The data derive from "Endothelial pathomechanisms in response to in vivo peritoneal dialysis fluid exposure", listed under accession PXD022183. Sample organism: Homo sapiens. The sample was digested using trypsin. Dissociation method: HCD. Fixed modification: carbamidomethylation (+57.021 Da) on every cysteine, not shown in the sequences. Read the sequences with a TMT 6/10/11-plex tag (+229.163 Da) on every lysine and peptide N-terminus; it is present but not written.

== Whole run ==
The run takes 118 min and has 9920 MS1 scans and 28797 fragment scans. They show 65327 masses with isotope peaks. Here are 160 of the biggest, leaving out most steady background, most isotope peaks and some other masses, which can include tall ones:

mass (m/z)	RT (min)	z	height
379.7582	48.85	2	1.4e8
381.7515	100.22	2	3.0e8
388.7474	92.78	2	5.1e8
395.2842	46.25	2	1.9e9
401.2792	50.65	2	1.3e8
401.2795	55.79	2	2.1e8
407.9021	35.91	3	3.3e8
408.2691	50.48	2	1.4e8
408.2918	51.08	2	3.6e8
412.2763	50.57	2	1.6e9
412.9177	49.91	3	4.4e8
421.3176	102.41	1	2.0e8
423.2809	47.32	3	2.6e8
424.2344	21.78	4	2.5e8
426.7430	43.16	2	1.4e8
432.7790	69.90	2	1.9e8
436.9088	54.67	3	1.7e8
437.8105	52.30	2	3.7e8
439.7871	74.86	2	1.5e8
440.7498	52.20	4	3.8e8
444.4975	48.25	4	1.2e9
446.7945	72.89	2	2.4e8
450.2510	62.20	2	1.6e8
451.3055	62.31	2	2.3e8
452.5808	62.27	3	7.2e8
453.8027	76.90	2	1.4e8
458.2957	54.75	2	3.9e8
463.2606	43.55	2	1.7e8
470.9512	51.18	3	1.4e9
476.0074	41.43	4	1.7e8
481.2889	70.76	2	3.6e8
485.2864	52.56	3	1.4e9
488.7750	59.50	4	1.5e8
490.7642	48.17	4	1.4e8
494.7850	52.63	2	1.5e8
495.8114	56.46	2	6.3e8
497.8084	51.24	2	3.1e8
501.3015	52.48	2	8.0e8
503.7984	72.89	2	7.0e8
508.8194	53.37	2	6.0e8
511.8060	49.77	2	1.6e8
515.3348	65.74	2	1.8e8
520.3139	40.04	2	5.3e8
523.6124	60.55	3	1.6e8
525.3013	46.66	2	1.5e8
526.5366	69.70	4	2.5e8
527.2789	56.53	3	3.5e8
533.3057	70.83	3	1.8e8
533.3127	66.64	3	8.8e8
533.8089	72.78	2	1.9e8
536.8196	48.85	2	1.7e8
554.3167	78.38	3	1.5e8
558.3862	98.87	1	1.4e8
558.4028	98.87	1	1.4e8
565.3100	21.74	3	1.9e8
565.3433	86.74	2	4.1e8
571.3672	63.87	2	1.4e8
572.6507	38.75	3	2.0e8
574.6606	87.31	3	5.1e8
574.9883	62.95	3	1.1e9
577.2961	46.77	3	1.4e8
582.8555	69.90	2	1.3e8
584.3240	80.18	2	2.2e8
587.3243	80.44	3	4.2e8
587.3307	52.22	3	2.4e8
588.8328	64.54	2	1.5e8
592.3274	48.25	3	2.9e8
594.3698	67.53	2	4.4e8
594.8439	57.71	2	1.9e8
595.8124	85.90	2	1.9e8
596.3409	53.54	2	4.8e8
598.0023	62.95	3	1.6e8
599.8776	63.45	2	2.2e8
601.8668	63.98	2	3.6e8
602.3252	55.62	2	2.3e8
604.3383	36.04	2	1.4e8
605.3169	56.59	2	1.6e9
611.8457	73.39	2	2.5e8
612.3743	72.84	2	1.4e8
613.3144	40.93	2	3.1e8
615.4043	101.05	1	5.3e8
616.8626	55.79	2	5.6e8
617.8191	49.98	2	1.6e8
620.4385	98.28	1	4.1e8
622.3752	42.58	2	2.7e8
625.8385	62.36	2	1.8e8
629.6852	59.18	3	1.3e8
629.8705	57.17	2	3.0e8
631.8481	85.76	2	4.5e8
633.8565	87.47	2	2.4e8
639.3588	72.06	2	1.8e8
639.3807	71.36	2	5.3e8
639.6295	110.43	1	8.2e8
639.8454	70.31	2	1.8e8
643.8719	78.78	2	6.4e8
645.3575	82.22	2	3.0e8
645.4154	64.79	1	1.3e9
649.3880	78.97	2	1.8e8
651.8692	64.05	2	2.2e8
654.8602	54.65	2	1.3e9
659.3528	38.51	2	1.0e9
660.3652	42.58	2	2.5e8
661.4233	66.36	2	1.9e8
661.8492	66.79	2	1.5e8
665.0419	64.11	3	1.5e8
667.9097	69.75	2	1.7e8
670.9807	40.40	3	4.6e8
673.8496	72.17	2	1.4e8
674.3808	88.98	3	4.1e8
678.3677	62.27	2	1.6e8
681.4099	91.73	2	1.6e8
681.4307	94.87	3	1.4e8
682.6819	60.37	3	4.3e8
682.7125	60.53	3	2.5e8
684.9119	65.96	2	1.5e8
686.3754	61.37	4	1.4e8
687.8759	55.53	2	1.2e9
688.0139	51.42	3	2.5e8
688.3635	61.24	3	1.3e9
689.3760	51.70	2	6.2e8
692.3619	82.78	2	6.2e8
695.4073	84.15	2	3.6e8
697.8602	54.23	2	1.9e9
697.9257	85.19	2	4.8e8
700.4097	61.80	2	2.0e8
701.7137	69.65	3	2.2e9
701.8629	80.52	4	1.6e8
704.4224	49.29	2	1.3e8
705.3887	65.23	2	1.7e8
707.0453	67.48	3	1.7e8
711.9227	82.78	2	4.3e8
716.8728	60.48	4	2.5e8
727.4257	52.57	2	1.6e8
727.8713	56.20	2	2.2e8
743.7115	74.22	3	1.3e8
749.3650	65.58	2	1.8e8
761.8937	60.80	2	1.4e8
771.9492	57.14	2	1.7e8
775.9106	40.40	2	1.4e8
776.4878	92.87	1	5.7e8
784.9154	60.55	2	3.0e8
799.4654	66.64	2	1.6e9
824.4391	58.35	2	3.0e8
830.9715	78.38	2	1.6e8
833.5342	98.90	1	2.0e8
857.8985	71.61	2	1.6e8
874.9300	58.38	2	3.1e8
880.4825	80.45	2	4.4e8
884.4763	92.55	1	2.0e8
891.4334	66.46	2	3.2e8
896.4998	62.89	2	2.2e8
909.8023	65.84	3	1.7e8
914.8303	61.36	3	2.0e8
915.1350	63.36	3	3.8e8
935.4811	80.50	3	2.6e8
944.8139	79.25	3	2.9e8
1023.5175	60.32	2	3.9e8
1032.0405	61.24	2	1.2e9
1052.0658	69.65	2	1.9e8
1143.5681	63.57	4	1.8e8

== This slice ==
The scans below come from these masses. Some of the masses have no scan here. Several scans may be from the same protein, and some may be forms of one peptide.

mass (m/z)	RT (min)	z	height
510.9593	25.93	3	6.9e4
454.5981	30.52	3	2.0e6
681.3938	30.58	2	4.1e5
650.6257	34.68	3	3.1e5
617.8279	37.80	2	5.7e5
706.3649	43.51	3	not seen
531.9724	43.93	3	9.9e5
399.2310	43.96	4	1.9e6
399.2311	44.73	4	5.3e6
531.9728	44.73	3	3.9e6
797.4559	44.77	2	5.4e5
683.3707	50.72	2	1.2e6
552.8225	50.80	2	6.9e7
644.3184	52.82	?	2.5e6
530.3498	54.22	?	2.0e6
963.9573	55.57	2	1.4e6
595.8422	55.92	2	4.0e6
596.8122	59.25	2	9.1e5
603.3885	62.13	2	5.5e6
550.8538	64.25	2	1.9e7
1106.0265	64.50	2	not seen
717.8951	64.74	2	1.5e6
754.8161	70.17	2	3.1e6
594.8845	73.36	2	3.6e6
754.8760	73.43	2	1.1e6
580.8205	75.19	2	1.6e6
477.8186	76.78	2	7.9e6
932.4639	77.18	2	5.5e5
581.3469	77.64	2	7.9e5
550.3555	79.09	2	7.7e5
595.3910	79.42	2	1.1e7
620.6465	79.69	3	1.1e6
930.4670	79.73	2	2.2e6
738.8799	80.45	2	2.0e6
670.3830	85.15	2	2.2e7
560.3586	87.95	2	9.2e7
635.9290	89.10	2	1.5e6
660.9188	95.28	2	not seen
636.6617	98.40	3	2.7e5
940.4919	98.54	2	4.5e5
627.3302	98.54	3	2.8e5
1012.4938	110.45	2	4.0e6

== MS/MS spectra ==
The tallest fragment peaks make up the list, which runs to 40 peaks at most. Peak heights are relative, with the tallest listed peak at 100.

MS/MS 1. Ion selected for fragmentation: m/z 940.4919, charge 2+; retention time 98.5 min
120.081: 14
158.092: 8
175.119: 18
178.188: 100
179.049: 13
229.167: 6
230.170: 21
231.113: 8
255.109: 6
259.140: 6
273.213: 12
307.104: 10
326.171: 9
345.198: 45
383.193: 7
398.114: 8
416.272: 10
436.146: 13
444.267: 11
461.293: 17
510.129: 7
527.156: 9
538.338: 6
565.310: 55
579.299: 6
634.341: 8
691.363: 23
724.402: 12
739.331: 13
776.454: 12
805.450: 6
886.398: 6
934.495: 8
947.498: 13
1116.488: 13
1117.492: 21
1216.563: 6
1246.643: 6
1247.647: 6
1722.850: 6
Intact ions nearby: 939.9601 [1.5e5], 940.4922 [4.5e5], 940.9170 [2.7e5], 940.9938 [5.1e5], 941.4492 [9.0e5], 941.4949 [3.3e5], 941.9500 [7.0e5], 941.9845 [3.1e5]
Proposed peptide: DVW[Trp->Kynurenin]GIEGPIDAAFTR
Estimated probability: 90%
Other possibilities: none found
Ion assignments: 565.310 = y5; 345.198 = b1; 691.363 = b4; 230.170 = tag ion; 175.119 = y1; 120.081 = immonium F; 947.498 = y9; 444.267 = b2; 416.272 = a2; 326.171 = int. PID; 634.341 = b3; 158.092 = y1-NH3; 383.193 = int. GPID; 1247.647 = y12 isotope; 259.140 = y2-NH3; 1246.643 = y12

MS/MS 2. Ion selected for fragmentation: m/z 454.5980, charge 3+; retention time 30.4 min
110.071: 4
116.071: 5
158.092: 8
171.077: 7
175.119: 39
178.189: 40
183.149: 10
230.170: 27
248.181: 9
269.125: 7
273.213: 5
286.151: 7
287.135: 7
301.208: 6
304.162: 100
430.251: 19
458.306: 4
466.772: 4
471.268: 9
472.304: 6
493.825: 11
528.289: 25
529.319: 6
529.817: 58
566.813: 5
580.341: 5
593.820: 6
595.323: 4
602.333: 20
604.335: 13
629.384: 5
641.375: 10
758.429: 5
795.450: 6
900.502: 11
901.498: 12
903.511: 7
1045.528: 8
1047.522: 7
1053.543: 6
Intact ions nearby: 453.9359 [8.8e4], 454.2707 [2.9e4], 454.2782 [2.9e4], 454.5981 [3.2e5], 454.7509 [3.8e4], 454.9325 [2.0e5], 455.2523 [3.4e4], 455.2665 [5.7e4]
Proposed peptide: AEVGKDER
Estimated probability: 99%
Other possibilities: none found
Ion assignments: 304.162 = y2; 529.817 = b6^2+; 175.119 = y1; 230.170 = tag ion; 602.333 = int. KDE; 430.251 = b2; 158.092 = y1-NH3; 286.151 = y2-H2O; 287.135 = y2-NH3; 472.304 = b5^2+; 529.319 = b3; 301.208 = b1; 629.384 = int. VGKD; 273.213 = a1; 466.772 = y6^2+

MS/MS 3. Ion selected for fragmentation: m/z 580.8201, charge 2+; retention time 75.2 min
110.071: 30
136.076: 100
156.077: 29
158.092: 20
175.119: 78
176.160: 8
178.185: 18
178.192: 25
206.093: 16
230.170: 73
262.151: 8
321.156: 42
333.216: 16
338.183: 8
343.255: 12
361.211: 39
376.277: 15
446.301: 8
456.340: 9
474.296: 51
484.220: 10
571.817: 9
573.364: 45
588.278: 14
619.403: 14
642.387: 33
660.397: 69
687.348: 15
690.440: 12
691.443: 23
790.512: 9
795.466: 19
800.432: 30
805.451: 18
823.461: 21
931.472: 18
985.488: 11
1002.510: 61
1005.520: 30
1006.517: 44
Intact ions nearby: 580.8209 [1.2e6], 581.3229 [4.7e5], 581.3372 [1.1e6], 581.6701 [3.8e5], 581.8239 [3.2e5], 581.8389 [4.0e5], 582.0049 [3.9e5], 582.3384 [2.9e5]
Proposed peptide: MLVSYYR
Estimated probability: 99%
Other possibilities: none found
Ion assignments: 136.076 = immonium Y; 175.119 = y1; 230.170 = tag ion; 660.397 = b4; 474.296 = b2; 573.364 = b3; 321.156 = y2-NH3; 361.211 = b1; 642.387 = b4-H2O; 800.432 = y6; 823.461 = b5; 158.092 = y1-NH3; 795.466 = a5; 805.451 = b5-H2O; 333.216 = a1; 687.348 = y5; 588.278 = y4; 484.220 = y3-NH3; 571.817 = prec-H2O^2+; 338.183 = y2; 446.301 = a2

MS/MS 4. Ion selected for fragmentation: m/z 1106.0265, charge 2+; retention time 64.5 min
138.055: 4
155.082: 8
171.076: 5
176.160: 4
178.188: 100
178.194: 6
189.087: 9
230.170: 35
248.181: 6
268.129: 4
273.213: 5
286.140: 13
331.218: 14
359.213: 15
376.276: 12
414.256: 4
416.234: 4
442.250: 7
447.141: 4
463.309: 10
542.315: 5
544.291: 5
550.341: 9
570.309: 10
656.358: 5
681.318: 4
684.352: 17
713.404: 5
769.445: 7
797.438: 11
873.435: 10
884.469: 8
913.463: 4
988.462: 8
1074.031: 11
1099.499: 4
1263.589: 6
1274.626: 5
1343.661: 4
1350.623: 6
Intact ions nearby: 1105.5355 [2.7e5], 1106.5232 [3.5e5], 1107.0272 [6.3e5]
Proposed peptide: EM[Oxidation]QNLSFQDCYSSK
Estimated probability: 99%
Other possibilities: none found
Ion assignments: 230.170 = tag ion; 684.352 = b4-CH4SO; 359.213 = b1; 331.218 = a1; 376.276 = y1; 797.438 = b5-CH4SO; 1074.031 = prec-CH4SO^2+; 463.309 = y2; 570.309 = b3-CH4SO; 873.435 = y5; 550.341 = y3; 988.462 = y6; 884.469 = b6-CH4SO; 442.250 = b2-CH4SO; 1350.623 = y9; 1263.589 = y8; 713.404 = y4; 1274.626 = b9-CH4SO; 1099.499 = y7-NH3

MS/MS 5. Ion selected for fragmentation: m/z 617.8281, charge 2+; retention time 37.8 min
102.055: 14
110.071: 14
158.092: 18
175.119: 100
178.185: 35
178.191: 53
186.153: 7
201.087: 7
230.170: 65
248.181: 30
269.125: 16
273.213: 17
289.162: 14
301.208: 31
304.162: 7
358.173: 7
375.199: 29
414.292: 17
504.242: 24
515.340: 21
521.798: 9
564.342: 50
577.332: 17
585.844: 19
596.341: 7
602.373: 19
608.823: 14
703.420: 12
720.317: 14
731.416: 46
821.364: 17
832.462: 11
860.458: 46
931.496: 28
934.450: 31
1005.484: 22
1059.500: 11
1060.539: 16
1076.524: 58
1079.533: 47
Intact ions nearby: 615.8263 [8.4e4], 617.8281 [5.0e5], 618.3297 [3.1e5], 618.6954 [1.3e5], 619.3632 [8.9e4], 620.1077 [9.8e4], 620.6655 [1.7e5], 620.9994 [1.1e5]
Proposed peptide: ALTSEEAER
Estimated probability: 99%
Other possibilities: none found
Ion assignments: 175.119 = y1; 230.170 = tag ion; 731.416 = b5; 860.458 = b6; 301.208 = b1; 934.450 = y8; 375.199 = y3; 931.496 = b7; 504.242 = y4; 515.340 = b3; 602.373 = b4; 158.092 = y1-NH3; 414.292 = b2; 273.213 = a1; 821.364 = y7; 1060.539 = b8; 608.823 = prec-H2O^2+; 720.317 = y6; 102.055 = immonium E; 703.420 = a5; 832.462 = a6; 201.087 = int. EA; 358.173 = y3-NH3; 304.162 = y2

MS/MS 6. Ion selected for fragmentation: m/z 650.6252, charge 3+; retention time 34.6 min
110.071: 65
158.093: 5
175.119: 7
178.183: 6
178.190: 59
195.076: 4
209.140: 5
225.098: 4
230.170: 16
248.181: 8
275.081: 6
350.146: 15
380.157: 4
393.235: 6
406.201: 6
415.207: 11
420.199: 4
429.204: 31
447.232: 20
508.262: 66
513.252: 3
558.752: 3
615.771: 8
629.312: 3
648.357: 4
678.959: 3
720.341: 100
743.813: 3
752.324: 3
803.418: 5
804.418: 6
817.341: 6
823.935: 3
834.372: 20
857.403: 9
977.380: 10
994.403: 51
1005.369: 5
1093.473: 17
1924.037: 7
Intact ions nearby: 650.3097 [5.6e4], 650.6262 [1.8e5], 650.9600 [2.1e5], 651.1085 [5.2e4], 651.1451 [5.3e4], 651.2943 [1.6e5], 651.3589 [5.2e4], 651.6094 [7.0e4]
Proposed peptide: YDPDHVCNASDNTGR
Estimated probability: 99%
Other possibilities: none found
Ion assignments: 720.341 = b4; 508.262 = b2; 110.071 = immonium H; 994.403 = y9; 429.204 = b5^2+; 447.232 = y4; 834.372 = y8; 1093.473 = y10; 230.170 = tag ion; 350.146 = int. PDH; 977.380 = y9-NH3; 857.403 = b5; 615.771 = b8^2+; 175.119 = y1; 393.235 = b1; 275.081 = int. CN; 817.341 = y8-NH3; 158.093 = y1-NH3; 420.199 = b5-H2O^2+; 752.324 = b11^2+; 558.752 = b7^2+; 743.813 = b11-NH3^2+

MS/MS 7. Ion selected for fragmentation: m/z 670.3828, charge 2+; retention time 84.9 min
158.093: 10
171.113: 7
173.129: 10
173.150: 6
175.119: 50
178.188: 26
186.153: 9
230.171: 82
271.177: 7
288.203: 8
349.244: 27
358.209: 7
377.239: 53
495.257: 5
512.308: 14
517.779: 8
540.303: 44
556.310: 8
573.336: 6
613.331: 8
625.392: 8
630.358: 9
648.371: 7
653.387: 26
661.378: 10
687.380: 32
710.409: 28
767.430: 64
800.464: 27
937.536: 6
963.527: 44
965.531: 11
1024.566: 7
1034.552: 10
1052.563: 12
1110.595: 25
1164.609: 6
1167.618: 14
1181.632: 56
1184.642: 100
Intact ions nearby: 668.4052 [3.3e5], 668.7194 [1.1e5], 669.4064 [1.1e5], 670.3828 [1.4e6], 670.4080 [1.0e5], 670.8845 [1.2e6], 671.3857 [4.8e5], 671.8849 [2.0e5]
Proposed peptide: FYLGGPTSIR
Estimated probability: 99%
Other possibilities: none found
Ion assignments: 230.171 = tag ion; 767.430 = b5; 377.239 = b1; 175.119 = y1; 963.527 = y9; 540.303 = b2; 687.380 = y7; 710.409 = b4; 800.464 = y8; 349.244 = a1; 653.387 = b3; 512.308 = a2; 1052.563 = b8; 965.531 = b7; 158.093 = y1-NH3; 661.378 = prec-H2O^2+; 1034.552 = b8-H2O; 630.358 = y6; 613.331 = y6-NH3; 556.310 = y5-NH3; 288.203 = y2; 625.392 = a3; 358.209 = y3-NH3; 1024.566 = a8; 271.177 = y2-NH3; 171.113 = int. LG; 573.336 = y5; 937.536 = a7

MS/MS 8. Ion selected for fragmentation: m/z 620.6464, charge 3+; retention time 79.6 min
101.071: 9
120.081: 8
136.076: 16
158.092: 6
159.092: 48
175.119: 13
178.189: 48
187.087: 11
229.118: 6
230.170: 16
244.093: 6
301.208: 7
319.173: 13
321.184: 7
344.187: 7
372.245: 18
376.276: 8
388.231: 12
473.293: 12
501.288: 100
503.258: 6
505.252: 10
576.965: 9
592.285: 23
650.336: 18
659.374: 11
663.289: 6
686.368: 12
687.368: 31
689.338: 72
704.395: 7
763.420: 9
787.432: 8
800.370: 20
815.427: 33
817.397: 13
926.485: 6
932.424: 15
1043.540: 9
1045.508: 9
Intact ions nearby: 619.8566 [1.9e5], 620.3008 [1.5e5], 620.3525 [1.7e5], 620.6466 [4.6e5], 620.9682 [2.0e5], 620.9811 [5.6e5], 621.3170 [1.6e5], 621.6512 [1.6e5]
Proposed peptide: AAEWQLDQPSWSGR
Estimated probability: 99%
Other possibilities: none found
Ion assignments: 501.288 = b3; 689.338 = y6; 159.092 = immonium W; 815.427 = b5; 687.368 = b4; 592.285 = y5; 800.370 = y7-NH3; 372.245 = b2; 230.170 = tag ion; 932.424 = y8; 175.119 = y1; 319.173 = y3; 817.397 = y7; 473.293 = a3; 659.374 = a4; 505.252 = y4; 1043.540 = b7; 101.071 = immonium Q; 1045.508 = y9; 787.432 = a5; 301.208 = b1; 229.118 = int. LD; 244.093 = int. DQ; 158.092 = y1-NH3

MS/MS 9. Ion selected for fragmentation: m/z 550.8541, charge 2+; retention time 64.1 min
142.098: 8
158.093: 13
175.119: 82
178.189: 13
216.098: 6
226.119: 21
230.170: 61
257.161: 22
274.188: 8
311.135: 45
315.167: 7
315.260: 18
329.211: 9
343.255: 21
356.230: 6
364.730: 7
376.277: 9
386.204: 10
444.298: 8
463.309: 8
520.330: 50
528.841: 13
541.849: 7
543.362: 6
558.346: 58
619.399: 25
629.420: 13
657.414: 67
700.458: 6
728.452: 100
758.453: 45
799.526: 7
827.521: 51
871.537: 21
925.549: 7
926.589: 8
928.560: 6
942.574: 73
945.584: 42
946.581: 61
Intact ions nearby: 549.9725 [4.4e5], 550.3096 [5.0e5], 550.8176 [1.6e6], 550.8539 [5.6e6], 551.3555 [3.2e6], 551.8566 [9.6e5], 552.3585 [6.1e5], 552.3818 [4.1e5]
Proposed peptide: LTNVAVVR
Estimated probability: 99%
Other possibilities: none found
Ion assignments: 728.452 = b5; 175.119 = y1; 657.414 = b4; 230.170 = tag ion; 558.346 = b3; 827.521 = b6; 758.453 = y7; 257.161 = y2-NH3; 343.255 = b1; 315.260 = a1; 629.420 = a4; 158.093 = y1-NH3; 386.204 = int. TNVA; 926.589 = b7; 274.188 = y2; 799.526 = a6; 541.849 = prec-H2O^2+; 315.167 = int. TNV; 356.230 = y3-NH3; 543.362 = y5; 216.098 = int. TN; 700.458 = a5

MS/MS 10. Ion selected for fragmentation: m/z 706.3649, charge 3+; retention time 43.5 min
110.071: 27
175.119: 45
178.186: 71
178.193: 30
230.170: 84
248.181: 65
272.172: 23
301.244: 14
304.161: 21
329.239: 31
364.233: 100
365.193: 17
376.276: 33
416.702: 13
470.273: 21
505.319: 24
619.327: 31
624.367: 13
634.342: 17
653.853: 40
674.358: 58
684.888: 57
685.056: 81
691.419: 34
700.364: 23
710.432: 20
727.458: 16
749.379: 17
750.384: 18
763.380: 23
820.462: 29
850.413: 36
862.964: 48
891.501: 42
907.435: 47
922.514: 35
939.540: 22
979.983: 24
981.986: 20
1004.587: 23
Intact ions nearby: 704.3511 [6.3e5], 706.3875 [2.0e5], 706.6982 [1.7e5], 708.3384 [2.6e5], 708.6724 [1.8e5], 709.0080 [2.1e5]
Proposed peptide: SSSQSGSGPSSPDSVLRPR
Estimated probability: 90%
Other possibilities: none found
Ion assignments: 364.233 = y6^2+; 230.170 = tag ion; 907.435 = b8; 175.119 = y1; 850.413 = b7; 922.514 = y8-NH3; 619.327 = b4; 763.380 = b6; 272.172 = y2; 700.364 = prec-H2O^3+; 939.540 = y8; 470.273 = y8^2+; 710.432 = y6-NH3; 634.342 = y12^2+; 727.458 = y6

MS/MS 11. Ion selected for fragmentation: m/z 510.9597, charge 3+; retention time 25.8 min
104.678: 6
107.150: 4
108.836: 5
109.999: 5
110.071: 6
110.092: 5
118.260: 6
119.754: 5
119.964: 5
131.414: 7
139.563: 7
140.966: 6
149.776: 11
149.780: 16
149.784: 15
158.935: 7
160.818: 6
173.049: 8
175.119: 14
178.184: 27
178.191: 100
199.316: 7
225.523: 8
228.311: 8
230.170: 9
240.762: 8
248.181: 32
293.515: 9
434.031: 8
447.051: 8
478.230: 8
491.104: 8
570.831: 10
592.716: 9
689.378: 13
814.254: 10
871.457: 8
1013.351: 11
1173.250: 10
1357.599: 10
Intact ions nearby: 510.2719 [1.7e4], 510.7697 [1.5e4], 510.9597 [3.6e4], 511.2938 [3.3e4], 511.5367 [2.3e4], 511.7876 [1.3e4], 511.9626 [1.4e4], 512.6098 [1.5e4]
Proposed peptide: unknown

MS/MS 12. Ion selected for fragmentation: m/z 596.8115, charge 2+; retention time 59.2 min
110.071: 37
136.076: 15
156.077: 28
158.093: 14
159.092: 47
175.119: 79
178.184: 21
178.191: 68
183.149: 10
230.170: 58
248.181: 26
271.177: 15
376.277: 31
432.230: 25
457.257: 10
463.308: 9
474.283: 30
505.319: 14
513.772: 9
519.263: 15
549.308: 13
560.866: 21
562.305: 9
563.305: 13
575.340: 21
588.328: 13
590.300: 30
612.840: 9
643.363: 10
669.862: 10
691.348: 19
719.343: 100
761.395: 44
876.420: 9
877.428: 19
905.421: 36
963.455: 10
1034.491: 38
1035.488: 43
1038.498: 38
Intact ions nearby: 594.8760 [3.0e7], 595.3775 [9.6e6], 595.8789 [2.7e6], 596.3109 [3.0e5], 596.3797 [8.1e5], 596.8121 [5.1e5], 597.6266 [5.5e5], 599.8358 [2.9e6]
Proposed peptide: SDSAEWIR
Estimated probability: 99%
Other possibilities: none found
Ion assignments: 719.343 = b5; 175.119 = y1; 230.170 = tag ion; 159.092 = immonium W; 761.395 = y6; 905.421 = b6; 474.283 = y3; 590.300 = b4; 432.230 = b2; 691.348 = a5; 877.428 = a6; 271.177 = y2-NH3; 519.263 = b3; 158.093 = y1-NH3; 457.257 = y3-NH3; 876.420 = y7; 562.305 = a4

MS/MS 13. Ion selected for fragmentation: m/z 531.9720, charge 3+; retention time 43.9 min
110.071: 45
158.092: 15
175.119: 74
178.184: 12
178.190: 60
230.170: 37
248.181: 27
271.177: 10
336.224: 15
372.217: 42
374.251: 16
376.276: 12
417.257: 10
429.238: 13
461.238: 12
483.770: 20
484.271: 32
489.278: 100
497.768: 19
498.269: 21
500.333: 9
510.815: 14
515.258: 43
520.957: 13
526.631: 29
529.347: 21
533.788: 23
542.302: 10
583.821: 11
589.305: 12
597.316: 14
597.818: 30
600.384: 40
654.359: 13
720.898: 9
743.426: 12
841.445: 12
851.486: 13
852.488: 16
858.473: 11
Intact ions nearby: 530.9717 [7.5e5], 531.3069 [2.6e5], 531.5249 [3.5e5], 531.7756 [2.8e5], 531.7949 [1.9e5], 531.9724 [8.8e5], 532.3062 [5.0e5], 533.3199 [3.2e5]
Proposed peptide: RLEN[Deamidated]NHAQLLR
Estimated probability: 98%
Other possibilities: none found
Ion assignments: 175.119 = y1; 110.071 = immonium H; 372.217 = b4^2+; 600.384 = y5; 230.170 = tag ion; 498.269 = b6^2+ isotope; 529.347 = y4; 497.768 = b6^2+; 158.092 = y1-NH3; 597.316 = b8^2+; 851.486 = y7; 429.238 = b5^2+; 743.426 = b4; 271.177 = y2-NH3

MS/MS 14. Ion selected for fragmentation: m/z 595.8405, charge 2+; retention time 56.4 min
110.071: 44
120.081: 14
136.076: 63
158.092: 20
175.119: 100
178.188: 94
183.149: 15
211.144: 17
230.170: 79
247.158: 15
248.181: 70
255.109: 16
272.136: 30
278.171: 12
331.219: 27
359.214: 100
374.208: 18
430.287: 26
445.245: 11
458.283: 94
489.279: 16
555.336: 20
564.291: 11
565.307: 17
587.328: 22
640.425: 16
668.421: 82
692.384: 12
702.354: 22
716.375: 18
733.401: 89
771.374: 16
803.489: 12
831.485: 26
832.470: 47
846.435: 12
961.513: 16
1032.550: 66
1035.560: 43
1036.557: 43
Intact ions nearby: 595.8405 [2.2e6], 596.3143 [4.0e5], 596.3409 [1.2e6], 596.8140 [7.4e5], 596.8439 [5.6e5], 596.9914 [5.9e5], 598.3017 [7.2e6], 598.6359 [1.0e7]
Proposed peptide: EVPIYANR
Estimated probability: 99%
Other possibilities: none found
Ion assignments: 359.214 = b1; 175.119 = y1; 458.283 = b2; 733.401 = y6; 668.421 = b4; 230.170 = tag ion; 136.076 = immonium Y; 832.470 = y7; 272.136 = y2-NH3; 331.219 = a1; 831.485 = b5; 430.287 = a2; 587.328 = prec-NH3^2+; 555.336 = b3; 158.092 = y1-NH3; 716.375 = y6-NH3; 374.208 = int. PIY; 211.144 = int. PI; 640.425 = a4; 183.149 = int. PI-CO; 803.489 = a5; 445.245 = int. PIYA

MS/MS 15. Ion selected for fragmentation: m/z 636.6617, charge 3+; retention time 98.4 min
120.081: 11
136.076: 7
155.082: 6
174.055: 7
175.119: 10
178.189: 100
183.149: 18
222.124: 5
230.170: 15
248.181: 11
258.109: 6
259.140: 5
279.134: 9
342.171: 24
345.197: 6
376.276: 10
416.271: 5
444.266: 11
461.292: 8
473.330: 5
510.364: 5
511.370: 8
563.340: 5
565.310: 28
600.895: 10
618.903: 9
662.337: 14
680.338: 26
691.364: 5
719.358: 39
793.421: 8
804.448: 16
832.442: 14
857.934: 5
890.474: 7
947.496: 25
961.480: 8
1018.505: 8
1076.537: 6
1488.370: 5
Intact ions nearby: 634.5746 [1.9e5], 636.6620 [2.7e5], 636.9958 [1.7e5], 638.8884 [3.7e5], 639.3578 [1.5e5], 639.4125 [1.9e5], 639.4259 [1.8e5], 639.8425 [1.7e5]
Against scan 1, this peptide measures about 27.99 Da heavier. Shared peaks include that scan's b1, b2, y1, y5 and y9. Shifted by that mass: that scan's b3 to 662.337, b4 to 719.358.
Proposed peptide: DVW[Dioxidation]GIEGPIDAAFTR
Estimated probability: 90%
Other possibilities: none found
Ion assignments: 719.358 = b4; 565.310 = y5; 680.338 = y6; 947.496 = y9; 804.448 = a5; 230.170 = tag ion; 832.442 = b5; 662.337 = b3; 444.266 = b2; 120.081 = immonium F; 175.119 = y1; 961.480 = b6; 793.421 = y7; 1018.505 = b7; 890.474 = y8; 155.082 = int. GP; 1076.537 = y10; 258.109 = int. DAA; 345.197 = b1; 691.364 = a4; 416.271 = a2; 259.140 = y2-NH3

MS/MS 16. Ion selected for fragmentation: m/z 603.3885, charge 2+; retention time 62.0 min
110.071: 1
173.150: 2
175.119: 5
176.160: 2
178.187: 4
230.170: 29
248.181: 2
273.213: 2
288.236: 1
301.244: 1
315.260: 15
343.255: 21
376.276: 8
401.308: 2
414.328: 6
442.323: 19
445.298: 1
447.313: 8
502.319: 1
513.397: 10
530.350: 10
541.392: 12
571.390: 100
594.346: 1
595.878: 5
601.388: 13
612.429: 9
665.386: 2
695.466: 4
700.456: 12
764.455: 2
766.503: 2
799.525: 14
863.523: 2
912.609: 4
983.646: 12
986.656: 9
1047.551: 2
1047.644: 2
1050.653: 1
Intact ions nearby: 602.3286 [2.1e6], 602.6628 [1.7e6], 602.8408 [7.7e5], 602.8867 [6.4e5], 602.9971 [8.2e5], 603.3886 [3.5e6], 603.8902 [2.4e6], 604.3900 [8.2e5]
Proposed peptide: IVVAM[Oxidation]AK
Estimated probability: 99%
Other possibilities: none found
Ion assignments: 571.390 = prec-CH4SO^2+; 230.170 = tag ion; 343.255 = b1; 442.323 = b2; 315.260 = a1; 799.525 = y6-CH4SO; 601.388 = y4-CH4SO; 700.456 = y5-CH4SO; 541.392 = b3; 530.350 = y3-CH4SO; 513.397 = a3; 612.429 = b4; 376.276 = y1; 447.313 = y2; 414.328 = a2; 695.466 = b5-CH4SO; 863.523 = y6; 665.386 = y4; 766.503 = b6-CH4SO; 764.455 = y5; 594.346 = y3

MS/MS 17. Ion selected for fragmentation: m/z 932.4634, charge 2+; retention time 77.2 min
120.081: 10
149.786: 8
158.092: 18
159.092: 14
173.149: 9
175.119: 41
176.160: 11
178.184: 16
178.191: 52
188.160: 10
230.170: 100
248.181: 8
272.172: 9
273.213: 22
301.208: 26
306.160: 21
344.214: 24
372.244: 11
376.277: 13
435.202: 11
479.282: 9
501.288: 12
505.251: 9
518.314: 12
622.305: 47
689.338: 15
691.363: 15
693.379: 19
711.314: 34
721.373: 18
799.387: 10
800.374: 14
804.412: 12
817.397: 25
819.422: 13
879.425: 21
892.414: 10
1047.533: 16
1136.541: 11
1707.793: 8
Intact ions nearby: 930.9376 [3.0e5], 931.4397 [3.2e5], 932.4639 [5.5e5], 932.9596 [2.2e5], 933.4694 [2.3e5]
Compared with scan 8, the neutral mass is about 3.99 Da heavier. The peaks in common include scan 8's b1, b2, b3, y1, y4, y6 and y7. Shifted by that mass: scan 8's b4 to 691.363, b5 to 819.422, b7 to 1047.533.
Proposed peptide: AAEW[Trp->Kynurenin]QLDQPSWSGR
Estimated probability: 90%
Other possibilities: none found
Ion assignments: 230.170 = tag ion; 175.119 = y1; 301.208 = b1; 817.397 = y7; 273.213 = a1; 158.092 = y1-NH3; 1047.533 = b7; 691.363 = b4; 689.338 = y6; 800.374 = y7-NH3; 159.092 = immonium W; 819.422 = b5; 501.288 = b3; 372.244 = b2; 799.387 = y7-H2O; 505.251 = y4

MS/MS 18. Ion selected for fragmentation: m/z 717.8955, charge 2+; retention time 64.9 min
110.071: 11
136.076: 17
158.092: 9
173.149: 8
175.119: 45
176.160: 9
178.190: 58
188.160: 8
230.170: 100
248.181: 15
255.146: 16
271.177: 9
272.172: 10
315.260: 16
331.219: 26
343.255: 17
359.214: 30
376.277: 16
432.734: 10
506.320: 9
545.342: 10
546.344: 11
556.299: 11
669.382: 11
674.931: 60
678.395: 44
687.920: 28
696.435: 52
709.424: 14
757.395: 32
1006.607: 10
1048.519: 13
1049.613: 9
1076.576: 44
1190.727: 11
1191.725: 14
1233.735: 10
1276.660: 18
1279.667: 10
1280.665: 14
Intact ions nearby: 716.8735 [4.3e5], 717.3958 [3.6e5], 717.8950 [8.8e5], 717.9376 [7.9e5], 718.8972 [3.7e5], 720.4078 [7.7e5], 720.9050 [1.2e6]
Proposed peptide: EPVSDYQVLR
Estimated probability: 90%
Other possibilities: none found
Ion assignments: 230.170 = tag ion; 175.119 = y1; 678.395 = y5; 1076.576 = y9; 757.395 = b5; 359.214 = b1; 331.219 = a1; 136.076 = immonium Y; 1048.519 = b7; 158.092 = y1-NH3; 271.177 = y2-NH3

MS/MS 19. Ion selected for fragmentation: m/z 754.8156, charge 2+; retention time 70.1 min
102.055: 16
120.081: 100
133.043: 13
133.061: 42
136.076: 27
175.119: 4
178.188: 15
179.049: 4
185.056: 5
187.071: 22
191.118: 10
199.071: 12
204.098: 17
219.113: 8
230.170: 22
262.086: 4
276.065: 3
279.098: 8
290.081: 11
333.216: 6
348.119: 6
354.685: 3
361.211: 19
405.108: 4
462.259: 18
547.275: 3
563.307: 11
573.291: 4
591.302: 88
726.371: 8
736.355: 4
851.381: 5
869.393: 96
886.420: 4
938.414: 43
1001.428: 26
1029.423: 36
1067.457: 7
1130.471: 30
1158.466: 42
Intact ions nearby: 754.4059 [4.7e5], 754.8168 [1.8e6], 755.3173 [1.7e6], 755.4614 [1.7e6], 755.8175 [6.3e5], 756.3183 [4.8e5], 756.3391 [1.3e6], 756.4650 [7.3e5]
Proposed peptide: MTEYDCEFAN
Estimated probability: 99%
Other possibilities: none found
Ion assignments: 120.081 = immonium F; 869.393 = b5; 591.302 = b3; 1158.466 = b7; 133.061 = y1; 1029.423 = b6; 1130.471 = a7; 136.076 = immonium Y; 1001.428 = a6; 230.170 = tag ion; 187.071 = y2-NH3; 361.211 = b1; 462.259 = b2; 204.098 = y2; 102.055 = immonium E; 133.043 = immonium C(cam); 563.307 = a3; 290.081 = int. CE; 191.118 = int. FA-CO; 279.098 = int. YD; 219.113 = int. FA; 333.216 = a1; 851.381 = b5-H2O; 573.291 = b3-H2O; 736.355 = b4-H2O; 405.108 = int. DCE; 262.086 = int. CE-CO; 276.065 = int. DC

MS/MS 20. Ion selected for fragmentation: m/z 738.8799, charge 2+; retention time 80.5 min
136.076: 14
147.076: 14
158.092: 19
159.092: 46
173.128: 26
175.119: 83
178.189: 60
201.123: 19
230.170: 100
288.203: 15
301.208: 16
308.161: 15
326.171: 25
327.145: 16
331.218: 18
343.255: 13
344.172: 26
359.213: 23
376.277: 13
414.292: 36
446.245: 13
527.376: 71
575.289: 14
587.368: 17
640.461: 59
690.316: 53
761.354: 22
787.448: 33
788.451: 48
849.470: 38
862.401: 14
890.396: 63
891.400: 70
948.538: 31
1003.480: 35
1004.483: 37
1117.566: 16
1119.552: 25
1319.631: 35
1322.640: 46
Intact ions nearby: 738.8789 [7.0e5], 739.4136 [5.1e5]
Proposed peptide: ESEDAELLWR
Estimated probability: 99%
Other possibilities: none found
Ion assignments: 230.170 = tag ion; 175.119 = y1; 891.400 = b6 isotope; 890.396 = b6; 690.316 = b4; 159.092 = immonium W; 1004.483 = b7 isotope; 1003.480 = b7; 787.448 = y6; 344.172 = y2-NH3; 359.213 = b1; 761.354 = b5; 158.092 = y1-NH3; 331.218 = a1; 587.368 = y4; 862.401 = a6; 575.289 = b3; 446.245 = b2

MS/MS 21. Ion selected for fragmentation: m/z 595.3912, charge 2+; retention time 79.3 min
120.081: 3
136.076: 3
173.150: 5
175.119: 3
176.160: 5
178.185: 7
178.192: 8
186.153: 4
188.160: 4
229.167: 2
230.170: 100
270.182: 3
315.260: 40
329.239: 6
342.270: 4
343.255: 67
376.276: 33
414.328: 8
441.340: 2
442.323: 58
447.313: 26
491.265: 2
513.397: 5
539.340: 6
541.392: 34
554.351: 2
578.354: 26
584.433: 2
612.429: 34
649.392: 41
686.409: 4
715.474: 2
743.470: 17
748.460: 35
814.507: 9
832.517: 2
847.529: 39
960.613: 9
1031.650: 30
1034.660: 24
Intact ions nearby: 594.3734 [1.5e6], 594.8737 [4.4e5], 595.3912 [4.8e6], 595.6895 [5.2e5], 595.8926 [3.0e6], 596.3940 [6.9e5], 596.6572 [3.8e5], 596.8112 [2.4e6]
Compared with scan 16, this peptide measures about 15.99 Da lighter. Shared peaks include scan 16's b1, b2, b3, b4, y1 and y2. Moved by the same mass: scan 16's y3 to 578.354, y4 to 649.392, y5 to 748.460, y6 to 847.529.
Proposed peptide: IVVAMAK
Estimated probability: 99%
Other possibilities: none found
Ion assignments: 230.170 = tag ion; 343.255 = b1; 442.323 = b2; 649.392 = y4; 315.260 = a1; 847.529 = y6; 748.460 = y5; 612.429 = b4; 541.392 = b3; 376.276 = y1; 578.354 = y3; 447.313 = y2; 743.470 = b5; 814.507 = b6; 414.328 = a2; 513.397 = a3; 270.182 = int. VVA; 715.474 = a5; 584.433 = a4

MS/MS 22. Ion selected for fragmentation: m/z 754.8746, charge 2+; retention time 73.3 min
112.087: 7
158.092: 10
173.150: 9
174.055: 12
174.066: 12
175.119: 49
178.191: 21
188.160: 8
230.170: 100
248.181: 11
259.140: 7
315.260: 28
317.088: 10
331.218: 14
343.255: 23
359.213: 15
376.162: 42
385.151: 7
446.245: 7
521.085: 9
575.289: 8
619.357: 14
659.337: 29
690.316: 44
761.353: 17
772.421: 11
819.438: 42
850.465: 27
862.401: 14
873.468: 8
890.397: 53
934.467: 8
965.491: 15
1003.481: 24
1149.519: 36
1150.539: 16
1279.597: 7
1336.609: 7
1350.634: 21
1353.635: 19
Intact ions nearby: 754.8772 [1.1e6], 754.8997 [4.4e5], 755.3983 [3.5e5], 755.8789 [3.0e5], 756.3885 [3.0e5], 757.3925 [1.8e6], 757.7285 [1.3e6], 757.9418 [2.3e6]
Against scan 20, this peptide measures about 31.99 Da heavier. The peaks in common include scan 20's b1, b2, b3, b4, b5, b6, b7 and y1. Shifted by that mass: scan 20's y4 to 619.357, y6 to 819.438.
Proposed peptide: ESEDAELLW[Dioxidation]R
Estimated probability: 90%
Other possibilities: none found
Ion assignments: 230.170 = tag ion; 890.397 = b6; 175.119 = y1; 690.316 = b4; 376.162 = y2-NH3; 819.438 = y6; 1003.481 = b7; 761.353 = b5; 1150.539 = y9; 359.213 = b1; 331.218 = a1; 619.357 = y4; 862.401 = a6; 158.092 = y1-NH3; 934.467 = y7; 575.289 = b3; 446.245 = b2; 112.087 = immonium R-NH3

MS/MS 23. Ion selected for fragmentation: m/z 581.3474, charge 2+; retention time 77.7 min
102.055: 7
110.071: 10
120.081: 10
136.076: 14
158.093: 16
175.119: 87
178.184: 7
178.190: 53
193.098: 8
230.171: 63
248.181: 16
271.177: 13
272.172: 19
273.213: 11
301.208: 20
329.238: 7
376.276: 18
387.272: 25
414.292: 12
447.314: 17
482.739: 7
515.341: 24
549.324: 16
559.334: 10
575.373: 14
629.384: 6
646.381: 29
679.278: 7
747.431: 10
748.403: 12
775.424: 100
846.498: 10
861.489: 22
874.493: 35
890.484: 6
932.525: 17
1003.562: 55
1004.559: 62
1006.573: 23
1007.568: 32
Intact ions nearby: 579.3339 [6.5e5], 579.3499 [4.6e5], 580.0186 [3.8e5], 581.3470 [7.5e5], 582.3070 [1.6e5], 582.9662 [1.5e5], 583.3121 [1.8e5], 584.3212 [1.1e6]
Proposed peptide: ALTMEVIR
Estimated probability: 99%
Other possibilities: none found
Ion assignments: 775.424 = b5; 175.119 = y1; 230.171 = tag ion; 874.493 = b6; 646.381 = b4; 387.272 = y3; 515.341 = b3; 861.489 = y7; 301.208 = b1; 158.093 = y1-NH3; 271.177 = y2-NH3; 748.403 = y6; 414.292 = b2; 273.213 = a1; 846.498 = a6; 747.431 = a5; 102.055 = immonium E

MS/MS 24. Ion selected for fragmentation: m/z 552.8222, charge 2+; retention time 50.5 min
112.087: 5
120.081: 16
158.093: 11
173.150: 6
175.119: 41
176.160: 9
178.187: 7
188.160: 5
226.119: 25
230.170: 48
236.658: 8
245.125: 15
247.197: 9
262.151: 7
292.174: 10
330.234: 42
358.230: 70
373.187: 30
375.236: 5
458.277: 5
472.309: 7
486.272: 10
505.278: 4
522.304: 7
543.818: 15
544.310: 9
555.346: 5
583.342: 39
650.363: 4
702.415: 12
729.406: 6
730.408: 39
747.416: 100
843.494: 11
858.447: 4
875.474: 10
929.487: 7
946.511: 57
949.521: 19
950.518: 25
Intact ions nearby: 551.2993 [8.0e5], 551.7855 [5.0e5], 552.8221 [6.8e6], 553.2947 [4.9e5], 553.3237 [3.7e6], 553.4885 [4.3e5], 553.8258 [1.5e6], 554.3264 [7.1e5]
Proposed peptide: QPQFISR
Estimated probability: 99%
Other possibilities: none found
Ion assignments: 747.416 = y6; 358.230 = b1; 230.170 = tag ion; 330.234 = a1; 175.119 = y1; 583.342 = b3; 730.408 = b4; 373.187 = int. PQF; 226.119 = int. PQ; 120.081 = immonium F; 245.125 = y2-NH3; 543.818 = prec-H2O^2+; 702.415 = a4; 843.494 = b5; 158.093 = y1-NH3; 486.272 = int. PQFI; 544.310 = prec-NH3^2+; 522.304 = y4; 262.151 = y2; 729.406 = y6-H2O; 555.346 = a3; 375.236 = y3; 112.087 = immonium R-NH3; 650.363 = y5; 505.278 = y4-NH3

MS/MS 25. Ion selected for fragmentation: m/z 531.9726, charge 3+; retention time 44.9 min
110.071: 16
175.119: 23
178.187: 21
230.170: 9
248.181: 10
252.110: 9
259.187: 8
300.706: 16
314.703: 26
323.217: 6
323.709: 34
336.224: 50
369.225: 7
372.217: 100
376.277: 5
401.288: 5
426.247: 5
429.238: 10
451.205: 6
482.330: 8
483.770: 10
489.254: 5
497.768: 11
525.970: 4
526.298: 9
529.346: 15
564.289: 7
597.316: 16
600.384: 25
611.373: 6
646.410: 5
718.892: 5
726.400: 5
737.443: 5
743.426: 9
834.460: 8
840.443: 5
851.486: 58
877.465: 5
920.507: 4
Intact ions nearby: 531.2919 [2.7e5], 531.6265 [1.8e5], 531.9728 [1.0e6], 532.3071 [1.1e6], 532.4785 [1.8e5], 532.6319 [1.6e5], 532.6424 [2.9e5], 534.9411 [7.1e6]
The same precursor as scan 13. Recurring here: that scan's b4^2+, b5^2+, b6^2+, b8^2+, y1, y4, y5 and y7.
Proposed peptide: RLEN[Deamidated]NHAQLLR
Estimated probability: 99%
Other possibilities: none found
Ion assignments: 372.217 = b4^2+; 851.486 = y7; 314.703 = b3^2+; 600.384 = y5; 175.119 = y1; 597.316 = b8^2+; 110.071 = immonium H; 529.346 = y4; 497.768 = b6^2+; 429.238 = b5^2+; 526.298 = prec-NH3^3+; 252.110 = int. NH; 743.426 = b4; 230.170 = tag ion; 834.460 = y7-NH3; 482.330 = b2-NH3; 369.225 = y6^2+; 611.373 = b3-NH3; 451.205 = int. NHAQ; 737.443 = y6; 726.400 = b4-NH3; 840.443 = b5-NH3; 489.254 = b6-NH3^2+; 426.247 = y7^2+; 401.288 = y3; 525.970 = prec-H2O^3+

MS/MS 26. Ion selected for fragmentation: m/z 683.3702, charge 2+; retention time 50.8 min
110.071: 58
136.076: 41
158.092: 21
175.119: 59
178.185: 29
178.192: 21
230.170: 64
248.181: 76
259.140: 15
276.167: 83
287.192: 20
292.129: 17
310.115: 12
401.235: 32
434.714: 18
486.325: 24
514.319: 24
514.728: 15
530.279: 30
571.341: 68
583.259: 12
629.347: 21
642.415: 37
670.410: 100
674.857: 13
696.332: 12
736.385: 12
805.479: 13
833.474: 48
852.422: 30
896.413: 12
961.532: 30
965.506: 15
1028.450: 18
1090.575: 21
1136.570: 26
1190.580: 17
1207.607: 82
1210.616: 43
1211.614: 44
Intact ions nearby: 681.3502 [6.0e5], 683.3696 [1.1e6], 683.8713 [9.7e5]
Proposed peptide: GNLGVYQETR
Estimated probability: 99%
Other possibilities: none found
Ion assignments: 670.410 = b5; 276.167 = y2; 571.341 = b4; 230.170 = tag ion; 175.119 = y1; 833.474 = b6; 136.076 = immonium Y; 642.415 = a5; 401.235 = b2; 852.422 = y7; 961.532 = b7; 486.325 = a3; 514.319 = b3; 158.092 = y1-NH3; 1090.575 = b8; 287.192 = b1; 292.129 = int. YQ; 259.140 = y2-NH3; 965.506 = y8; 674.857 = prec-NH3^2+; 805.479 = a6; 696.332 = y5

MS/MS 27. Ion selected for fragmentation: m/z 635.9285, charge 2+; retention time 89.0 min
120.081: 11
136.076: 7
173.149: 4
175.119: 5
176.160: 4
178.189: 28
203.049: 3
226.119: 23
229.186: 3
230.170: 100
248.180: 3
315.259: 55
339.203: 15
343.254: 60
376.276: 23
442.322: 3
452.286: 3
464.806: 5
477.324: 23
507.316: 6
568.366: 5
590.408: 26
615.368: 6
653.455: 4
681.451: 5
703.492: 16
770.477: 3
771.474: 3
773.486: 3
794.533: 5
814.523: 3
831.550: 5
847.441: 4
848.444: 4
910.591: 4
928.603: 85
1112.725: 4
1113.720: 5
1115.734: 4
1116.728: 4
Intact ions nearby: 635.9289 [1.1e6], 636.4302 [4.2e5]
Proposed peptide: IPQILTK
Estimated probability: 99%
Other possibilities: none found
Ion assignments: 230.170 = tag ion; 928.603 = y6; 343.254 = b1; 315.259 = a1; 590.408 = y3; 376.276 = y1; 226.119 = int. PQ; 477.324 = y2; 703.492 = y4; 339.203 = int. PQI; 831.550 = y5; 568.366 = b3; 681.451 = b4; 794.533 = b5; 464.806 = y6^2+; 910.591 = y6-H2O; 653.455 = a4; 814.523 = y5-NH3; 452.286 = int. PQIL

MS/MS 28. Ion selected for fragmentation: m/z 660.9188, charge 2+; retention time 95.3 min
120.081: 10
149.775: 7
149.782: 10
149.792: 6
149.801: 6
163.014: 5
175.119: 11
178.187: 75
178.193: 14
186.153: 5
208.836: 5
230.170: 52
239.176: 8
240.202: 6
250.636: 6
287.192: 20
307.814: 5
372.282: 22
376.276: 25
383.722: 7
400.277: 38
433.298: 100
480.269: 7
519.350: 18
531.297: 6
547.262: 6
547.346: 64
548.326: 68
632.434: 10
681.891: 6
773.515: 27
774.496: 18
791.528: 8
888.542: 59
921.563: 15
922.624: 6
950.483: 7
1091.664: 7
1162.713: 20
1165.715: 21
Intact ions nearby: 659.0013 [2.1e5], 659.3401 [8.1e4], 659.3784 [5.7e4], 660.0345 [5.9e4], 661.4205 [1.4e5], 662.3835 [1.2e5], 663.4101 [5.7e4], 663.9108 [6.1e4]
Proposed peptide: GLFIIDGK
Estimated probability: 99%
Other possibilities: none found
Ion assignments: 433.298 = y2; 548.326 = y3; 547.346 = b3; 888.542 = b6; 230.170 = tag ion; 400.277 = b2; 773.515 = b5; 376.276 = y1; 372.282 = a2; 287.192 = b1; 774.496 = y5; 519.350 = a3; 921.563 = y6; 120.081 = immonium F; 531.297 = y3-NH3

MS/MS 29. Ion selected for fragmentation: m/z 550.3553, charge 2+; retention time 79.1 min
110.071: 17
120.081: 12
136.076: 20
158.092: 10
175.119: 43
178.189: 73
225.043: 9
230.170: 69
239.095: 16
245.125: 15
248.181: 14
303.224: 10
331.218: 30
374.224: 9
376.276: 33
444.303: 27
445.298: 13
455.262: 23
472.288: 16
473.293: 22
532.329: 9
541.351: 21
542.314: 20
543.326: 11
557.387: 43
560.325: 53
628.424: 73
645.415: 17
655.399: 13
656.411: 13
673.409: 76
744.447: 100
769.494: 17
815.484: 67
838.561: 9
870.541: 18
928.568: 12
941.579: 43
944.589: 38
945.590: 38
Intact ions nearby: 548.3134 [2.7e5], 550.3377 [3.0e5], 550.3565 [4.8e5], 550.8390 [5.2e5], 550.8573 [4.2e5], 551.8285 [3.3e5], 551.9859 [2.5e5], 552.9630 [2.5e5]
Proposed peptide: TLLAPLSR
Estimated probability: 99%
Other possibilities: none found
Ion assignments: 628.424 = b4; 230.170 = tag ion; 175.119 = y1; 557.387 = b3; 331.218 = b1; 444.303 = b2; 455.262 = y4-NH3; 541.351 = prec-H2O^2+; 769.494 = y7; 472.288 = y4; 245.125 = y2-NH3; 656.411 = y6; 543.326 = y5; 158.092 = y1-NH3; 303.224 = a1; 838.561 = b6

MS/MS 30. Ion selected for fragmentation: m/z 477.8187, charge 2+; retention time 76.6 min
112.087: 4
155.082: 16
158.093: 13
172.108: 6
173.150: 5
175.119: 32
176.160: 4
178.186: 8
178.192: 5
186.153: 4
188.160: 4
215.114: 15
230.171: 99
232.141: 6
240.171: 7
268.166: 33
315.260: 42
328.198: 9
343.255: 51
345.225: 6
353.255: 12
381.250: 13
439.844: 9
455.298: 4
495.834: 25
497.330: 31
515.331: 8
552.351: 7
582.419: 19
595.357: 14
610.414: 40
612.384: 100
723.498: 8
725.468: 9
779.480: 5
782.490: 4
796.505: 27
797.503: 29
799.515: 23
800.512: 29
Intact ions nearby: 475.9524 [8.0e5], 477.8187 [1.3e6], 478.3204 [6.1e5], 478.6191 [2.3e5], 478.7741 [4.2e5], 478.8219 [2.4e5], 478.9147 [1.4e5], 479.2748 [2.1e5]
Proposed peptide: LPGIIGR
Estimated probability: 85%
Other possibilities: LPGLLGR (prob. 15%)
Ion assignments for the leading candidate: 612.384 = y6; 230.171 = tag ion; 343.255 = b1; 315.260 = a1; 610.414 = b4; 268.166 = int. PGI; 175.119 = y1; 497.330 = b3; 582.419 = a4; 155.082 = int. PG; 215.114 = y2-NH3; 595.357 = y6-NH3; 158.093 = y1-NH3; 381.250 = int. PGII; 328.198 = y3-NH3; 515.331 = y5; 723.498 = b5; 232.141 = y2; 345.225 = y3; 112.087 = immonium R-NH3

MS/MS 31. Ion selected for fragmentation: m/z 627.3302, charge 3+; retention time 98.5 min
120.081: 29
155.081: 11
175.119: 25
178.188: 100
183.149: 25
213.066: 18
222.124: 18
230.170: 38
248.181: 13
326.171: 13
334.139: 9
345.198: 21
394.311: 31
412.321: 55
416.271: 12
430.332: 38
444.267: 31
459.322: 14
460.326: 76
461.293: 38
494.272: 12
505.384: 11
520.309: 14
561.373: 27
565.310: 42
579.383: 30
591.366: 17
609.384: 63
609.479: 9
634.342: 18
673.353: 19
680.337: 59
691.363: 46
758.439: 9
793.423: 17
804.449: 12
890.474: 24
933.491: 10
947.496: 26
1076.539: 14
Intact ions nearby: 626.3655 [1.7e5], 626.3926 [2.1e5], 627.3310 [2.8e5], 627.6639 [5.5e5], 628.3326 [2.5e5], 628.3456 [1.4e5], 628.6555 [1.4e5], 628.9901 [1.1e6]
The same neutral mass as scan 1, at another charge and at about the same time. The peaks in common include scan 1's b1, b2, b3, b4, y1, y5 and y9.
Proposed peptide: DVW[Trp->Kynurenin]GIEGPIDAAFTR
Estimated probability: 90%
Other possibilities: none found
Ion assignments: 680.337 = y6; 691.363 = b4; 565.310 = y5; 230.170 = tag ion; 444.267 = b2; 120.081 = immonium F; 947.496 = y9; 175.119 = y1; 890.474 = y8; 345.198 = b1; 673.353 = b4-H2O; 634.342 = b3; 793.423 = y7; 1076.539 = y10; 326.171 = int. PID; 494.272 = y4; 804.449 = b5; 416.271 = a2; 933.491 = b6

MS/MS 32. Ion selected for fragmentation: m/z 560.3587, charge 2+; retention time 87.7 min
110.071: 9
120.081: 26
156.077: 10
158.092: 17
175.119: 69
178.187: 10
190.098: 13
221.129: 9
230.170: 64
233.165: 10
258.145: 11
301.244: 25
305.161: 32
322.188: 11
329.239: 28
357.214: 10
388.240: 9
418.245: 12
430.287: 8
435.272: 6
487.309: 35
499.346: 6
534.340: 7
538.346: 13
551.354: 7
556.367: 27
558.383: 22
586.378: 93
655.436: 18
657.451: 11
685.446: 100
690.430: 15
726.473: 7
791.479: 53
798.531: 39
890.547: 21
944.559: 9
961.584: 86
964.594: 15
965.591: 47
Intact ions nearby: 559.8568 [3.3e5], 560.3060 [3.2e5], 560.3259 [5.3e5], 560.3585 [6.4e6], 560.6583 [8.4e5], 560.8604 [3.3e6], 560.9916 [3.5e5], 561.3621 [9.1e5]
Proposed peptide: VTGVVLFR
Estimated probability: 99%
Other possibilities: none found
Ion assignments: 685.446 = b5; 586.378 = b4; 175.119 = y1; 230.170 = tag ion; 791.479 = y7; 798.531 = b6; 487.309 = b3; 305.161 = y2-NH3; 329.239 = b1; 120.081 = immonium F; 301.244 = a1; 558.383 = a4; 158.092 = y1-NH3; 690.430 = y6; 418.245 = y3-NH3; 258.145 = int. TGV; 322.188 = y2; 657.451 = a5; 357.214 = int. TGVV; 430.287 = b2; 534.340 = y4; 551.354 = prec-H2O^2+; 435.272 = y3

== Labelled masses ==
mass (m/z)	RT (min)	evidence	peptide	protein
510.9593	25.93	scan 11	unknown	-
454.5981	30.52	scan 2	AEVGKDER	EPB41L2
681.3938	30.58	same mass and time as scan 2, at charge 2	AEVGKDER	EPB41L2
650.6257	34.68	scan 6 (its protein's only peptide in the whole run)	YDPDHVCNASDNTGR	SELENOO (rests on one peptide)
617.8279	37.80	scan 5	ALTSEEAER	CAVIN2
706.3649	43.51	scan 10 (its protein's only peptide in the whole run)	SSSQSGSGPSSPDSVLRPR	LRCH4 (rests on one peptide)
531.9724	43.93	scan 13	RLEN[Deamidated]NHAQLLR	CAVIN2
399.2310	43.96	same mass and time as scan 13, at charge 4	RLEN[Deamidated]NHAQLLR	CAVIN2
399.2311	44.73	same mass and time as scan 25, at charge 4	RLEN[Deamidated]NHAQLLR	CAVIN2
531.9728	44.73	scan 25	RLEN[Deamidated]NHAQLLR	CAVIN2
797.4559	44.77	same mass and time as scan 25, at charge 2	RLEN[Deamidated]NHAQLLR	CAVIN2
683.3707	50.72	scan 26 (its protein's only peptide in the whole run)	GNLGVYQETR	CD2BP2 (rests on one peptide)
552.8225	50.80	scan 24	QPQFISR	VTN (or a close relative)
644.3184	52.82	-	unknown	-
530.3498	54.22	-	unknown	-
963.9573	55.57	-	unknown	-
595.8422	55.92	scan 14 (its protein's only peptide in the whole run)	EVPIYANR	ADAM9 (rests on one peptide)
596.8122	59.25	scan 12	SDSAEWIR	SOD3
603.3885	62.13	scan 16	IVVAM[Oxidation]AK	ECHS1
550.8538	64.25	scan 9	LTNVAVVR	SBDS
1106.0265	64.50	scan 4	EM[Oxidation]QNLSFQDCYSSK	ECHS1
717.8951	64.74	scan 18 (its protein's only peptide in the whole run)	EPVSDYQVLR	TAF8 (rests on one peptide)
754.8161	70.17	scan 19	MTEYDCEFAN	DPT
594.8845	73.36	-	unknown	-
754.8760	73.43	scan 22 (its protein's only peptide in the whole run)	ESEDAELLW[Dioxidation]R	RMDN1 (rests on one peptide)
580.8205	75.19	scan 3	MLVSYYR	WASHC5
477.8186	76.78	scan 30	LPGIIGR	HNMT (or a close relative)
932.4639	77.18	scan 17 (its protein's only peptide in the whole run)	AAEW[Trp->Kynurenin]QLDQPSWSGR	NECAP2 (rests on one peptide)
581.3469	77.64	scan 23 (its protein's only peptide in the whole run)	ALTMEVIR	NFKBIA (rests on one peptide)
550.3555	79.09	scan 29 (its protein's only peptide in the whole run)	TLLAPLSR	HSCB (rests on one peptide)
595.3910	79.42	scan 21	IVVAMAK	ECHS1
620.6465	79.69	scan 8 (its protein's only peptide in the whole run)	AAEWQLDQPSWSGR	NECAP2 (rests on one peptide)
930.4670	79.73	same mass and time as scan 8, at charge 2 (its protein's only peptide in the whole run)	AAEWQLDQPSWSGR	NECAP2 (rests on one peptide)
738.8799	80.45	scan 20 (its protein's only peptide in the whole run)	ESEDAELLWR	RMDN1 (rests on one peptide)
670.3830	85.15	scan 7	FYLGGPTSIR	SAMM50
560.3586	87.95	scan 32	VTGVVLFR	SOD3
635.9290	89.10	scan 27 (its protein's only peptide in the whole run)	IPQILTK	ARMT1 (rests on one peptide)
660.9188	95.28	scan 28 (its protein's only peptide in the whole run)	GLFIIDGK	PRDX2 (rests on one peptide)
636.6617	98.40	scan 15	DVW[Dioxidation]GIEGPIDAAFTR	VTN
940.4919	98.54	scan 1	DVW[Trp->Kynurenin]GIEGPIDAAFTR	VTN
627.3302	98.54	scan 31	DVW[Trp->Kynurenin]GIEGPIDAAFTR	VTN
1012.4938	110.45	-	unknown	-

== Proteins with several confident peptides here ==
- Scans 1, 15, 24 and 31: 2 peptides of Vitronectin (VTN, P04004). These scans cover residues 198-212 and 331-337 of its 478 residues. 1 of the peptides could also come from a close relative.
- Scans 4, 16 and 21: 2 peptides of Enoyl-CoA hydratase, mitochondrial (ECHS1, P30084). These scans cover residues 102-115 and 235-241 of its 290 residues.
- Scans 5, 13 and 25: 2 peptides of Caveolae-associated protein 2 (CAVIN2, O95810). These scans cover residues 141-151 and 400-408 of its 425 residues.
- Scans 12 and 32: 2 peptides of Extracellular superoxide dismutase [Cu-Zn] (SOD3, P08294). These scans cover residues 29-36 and 78-85 of its 240 residues.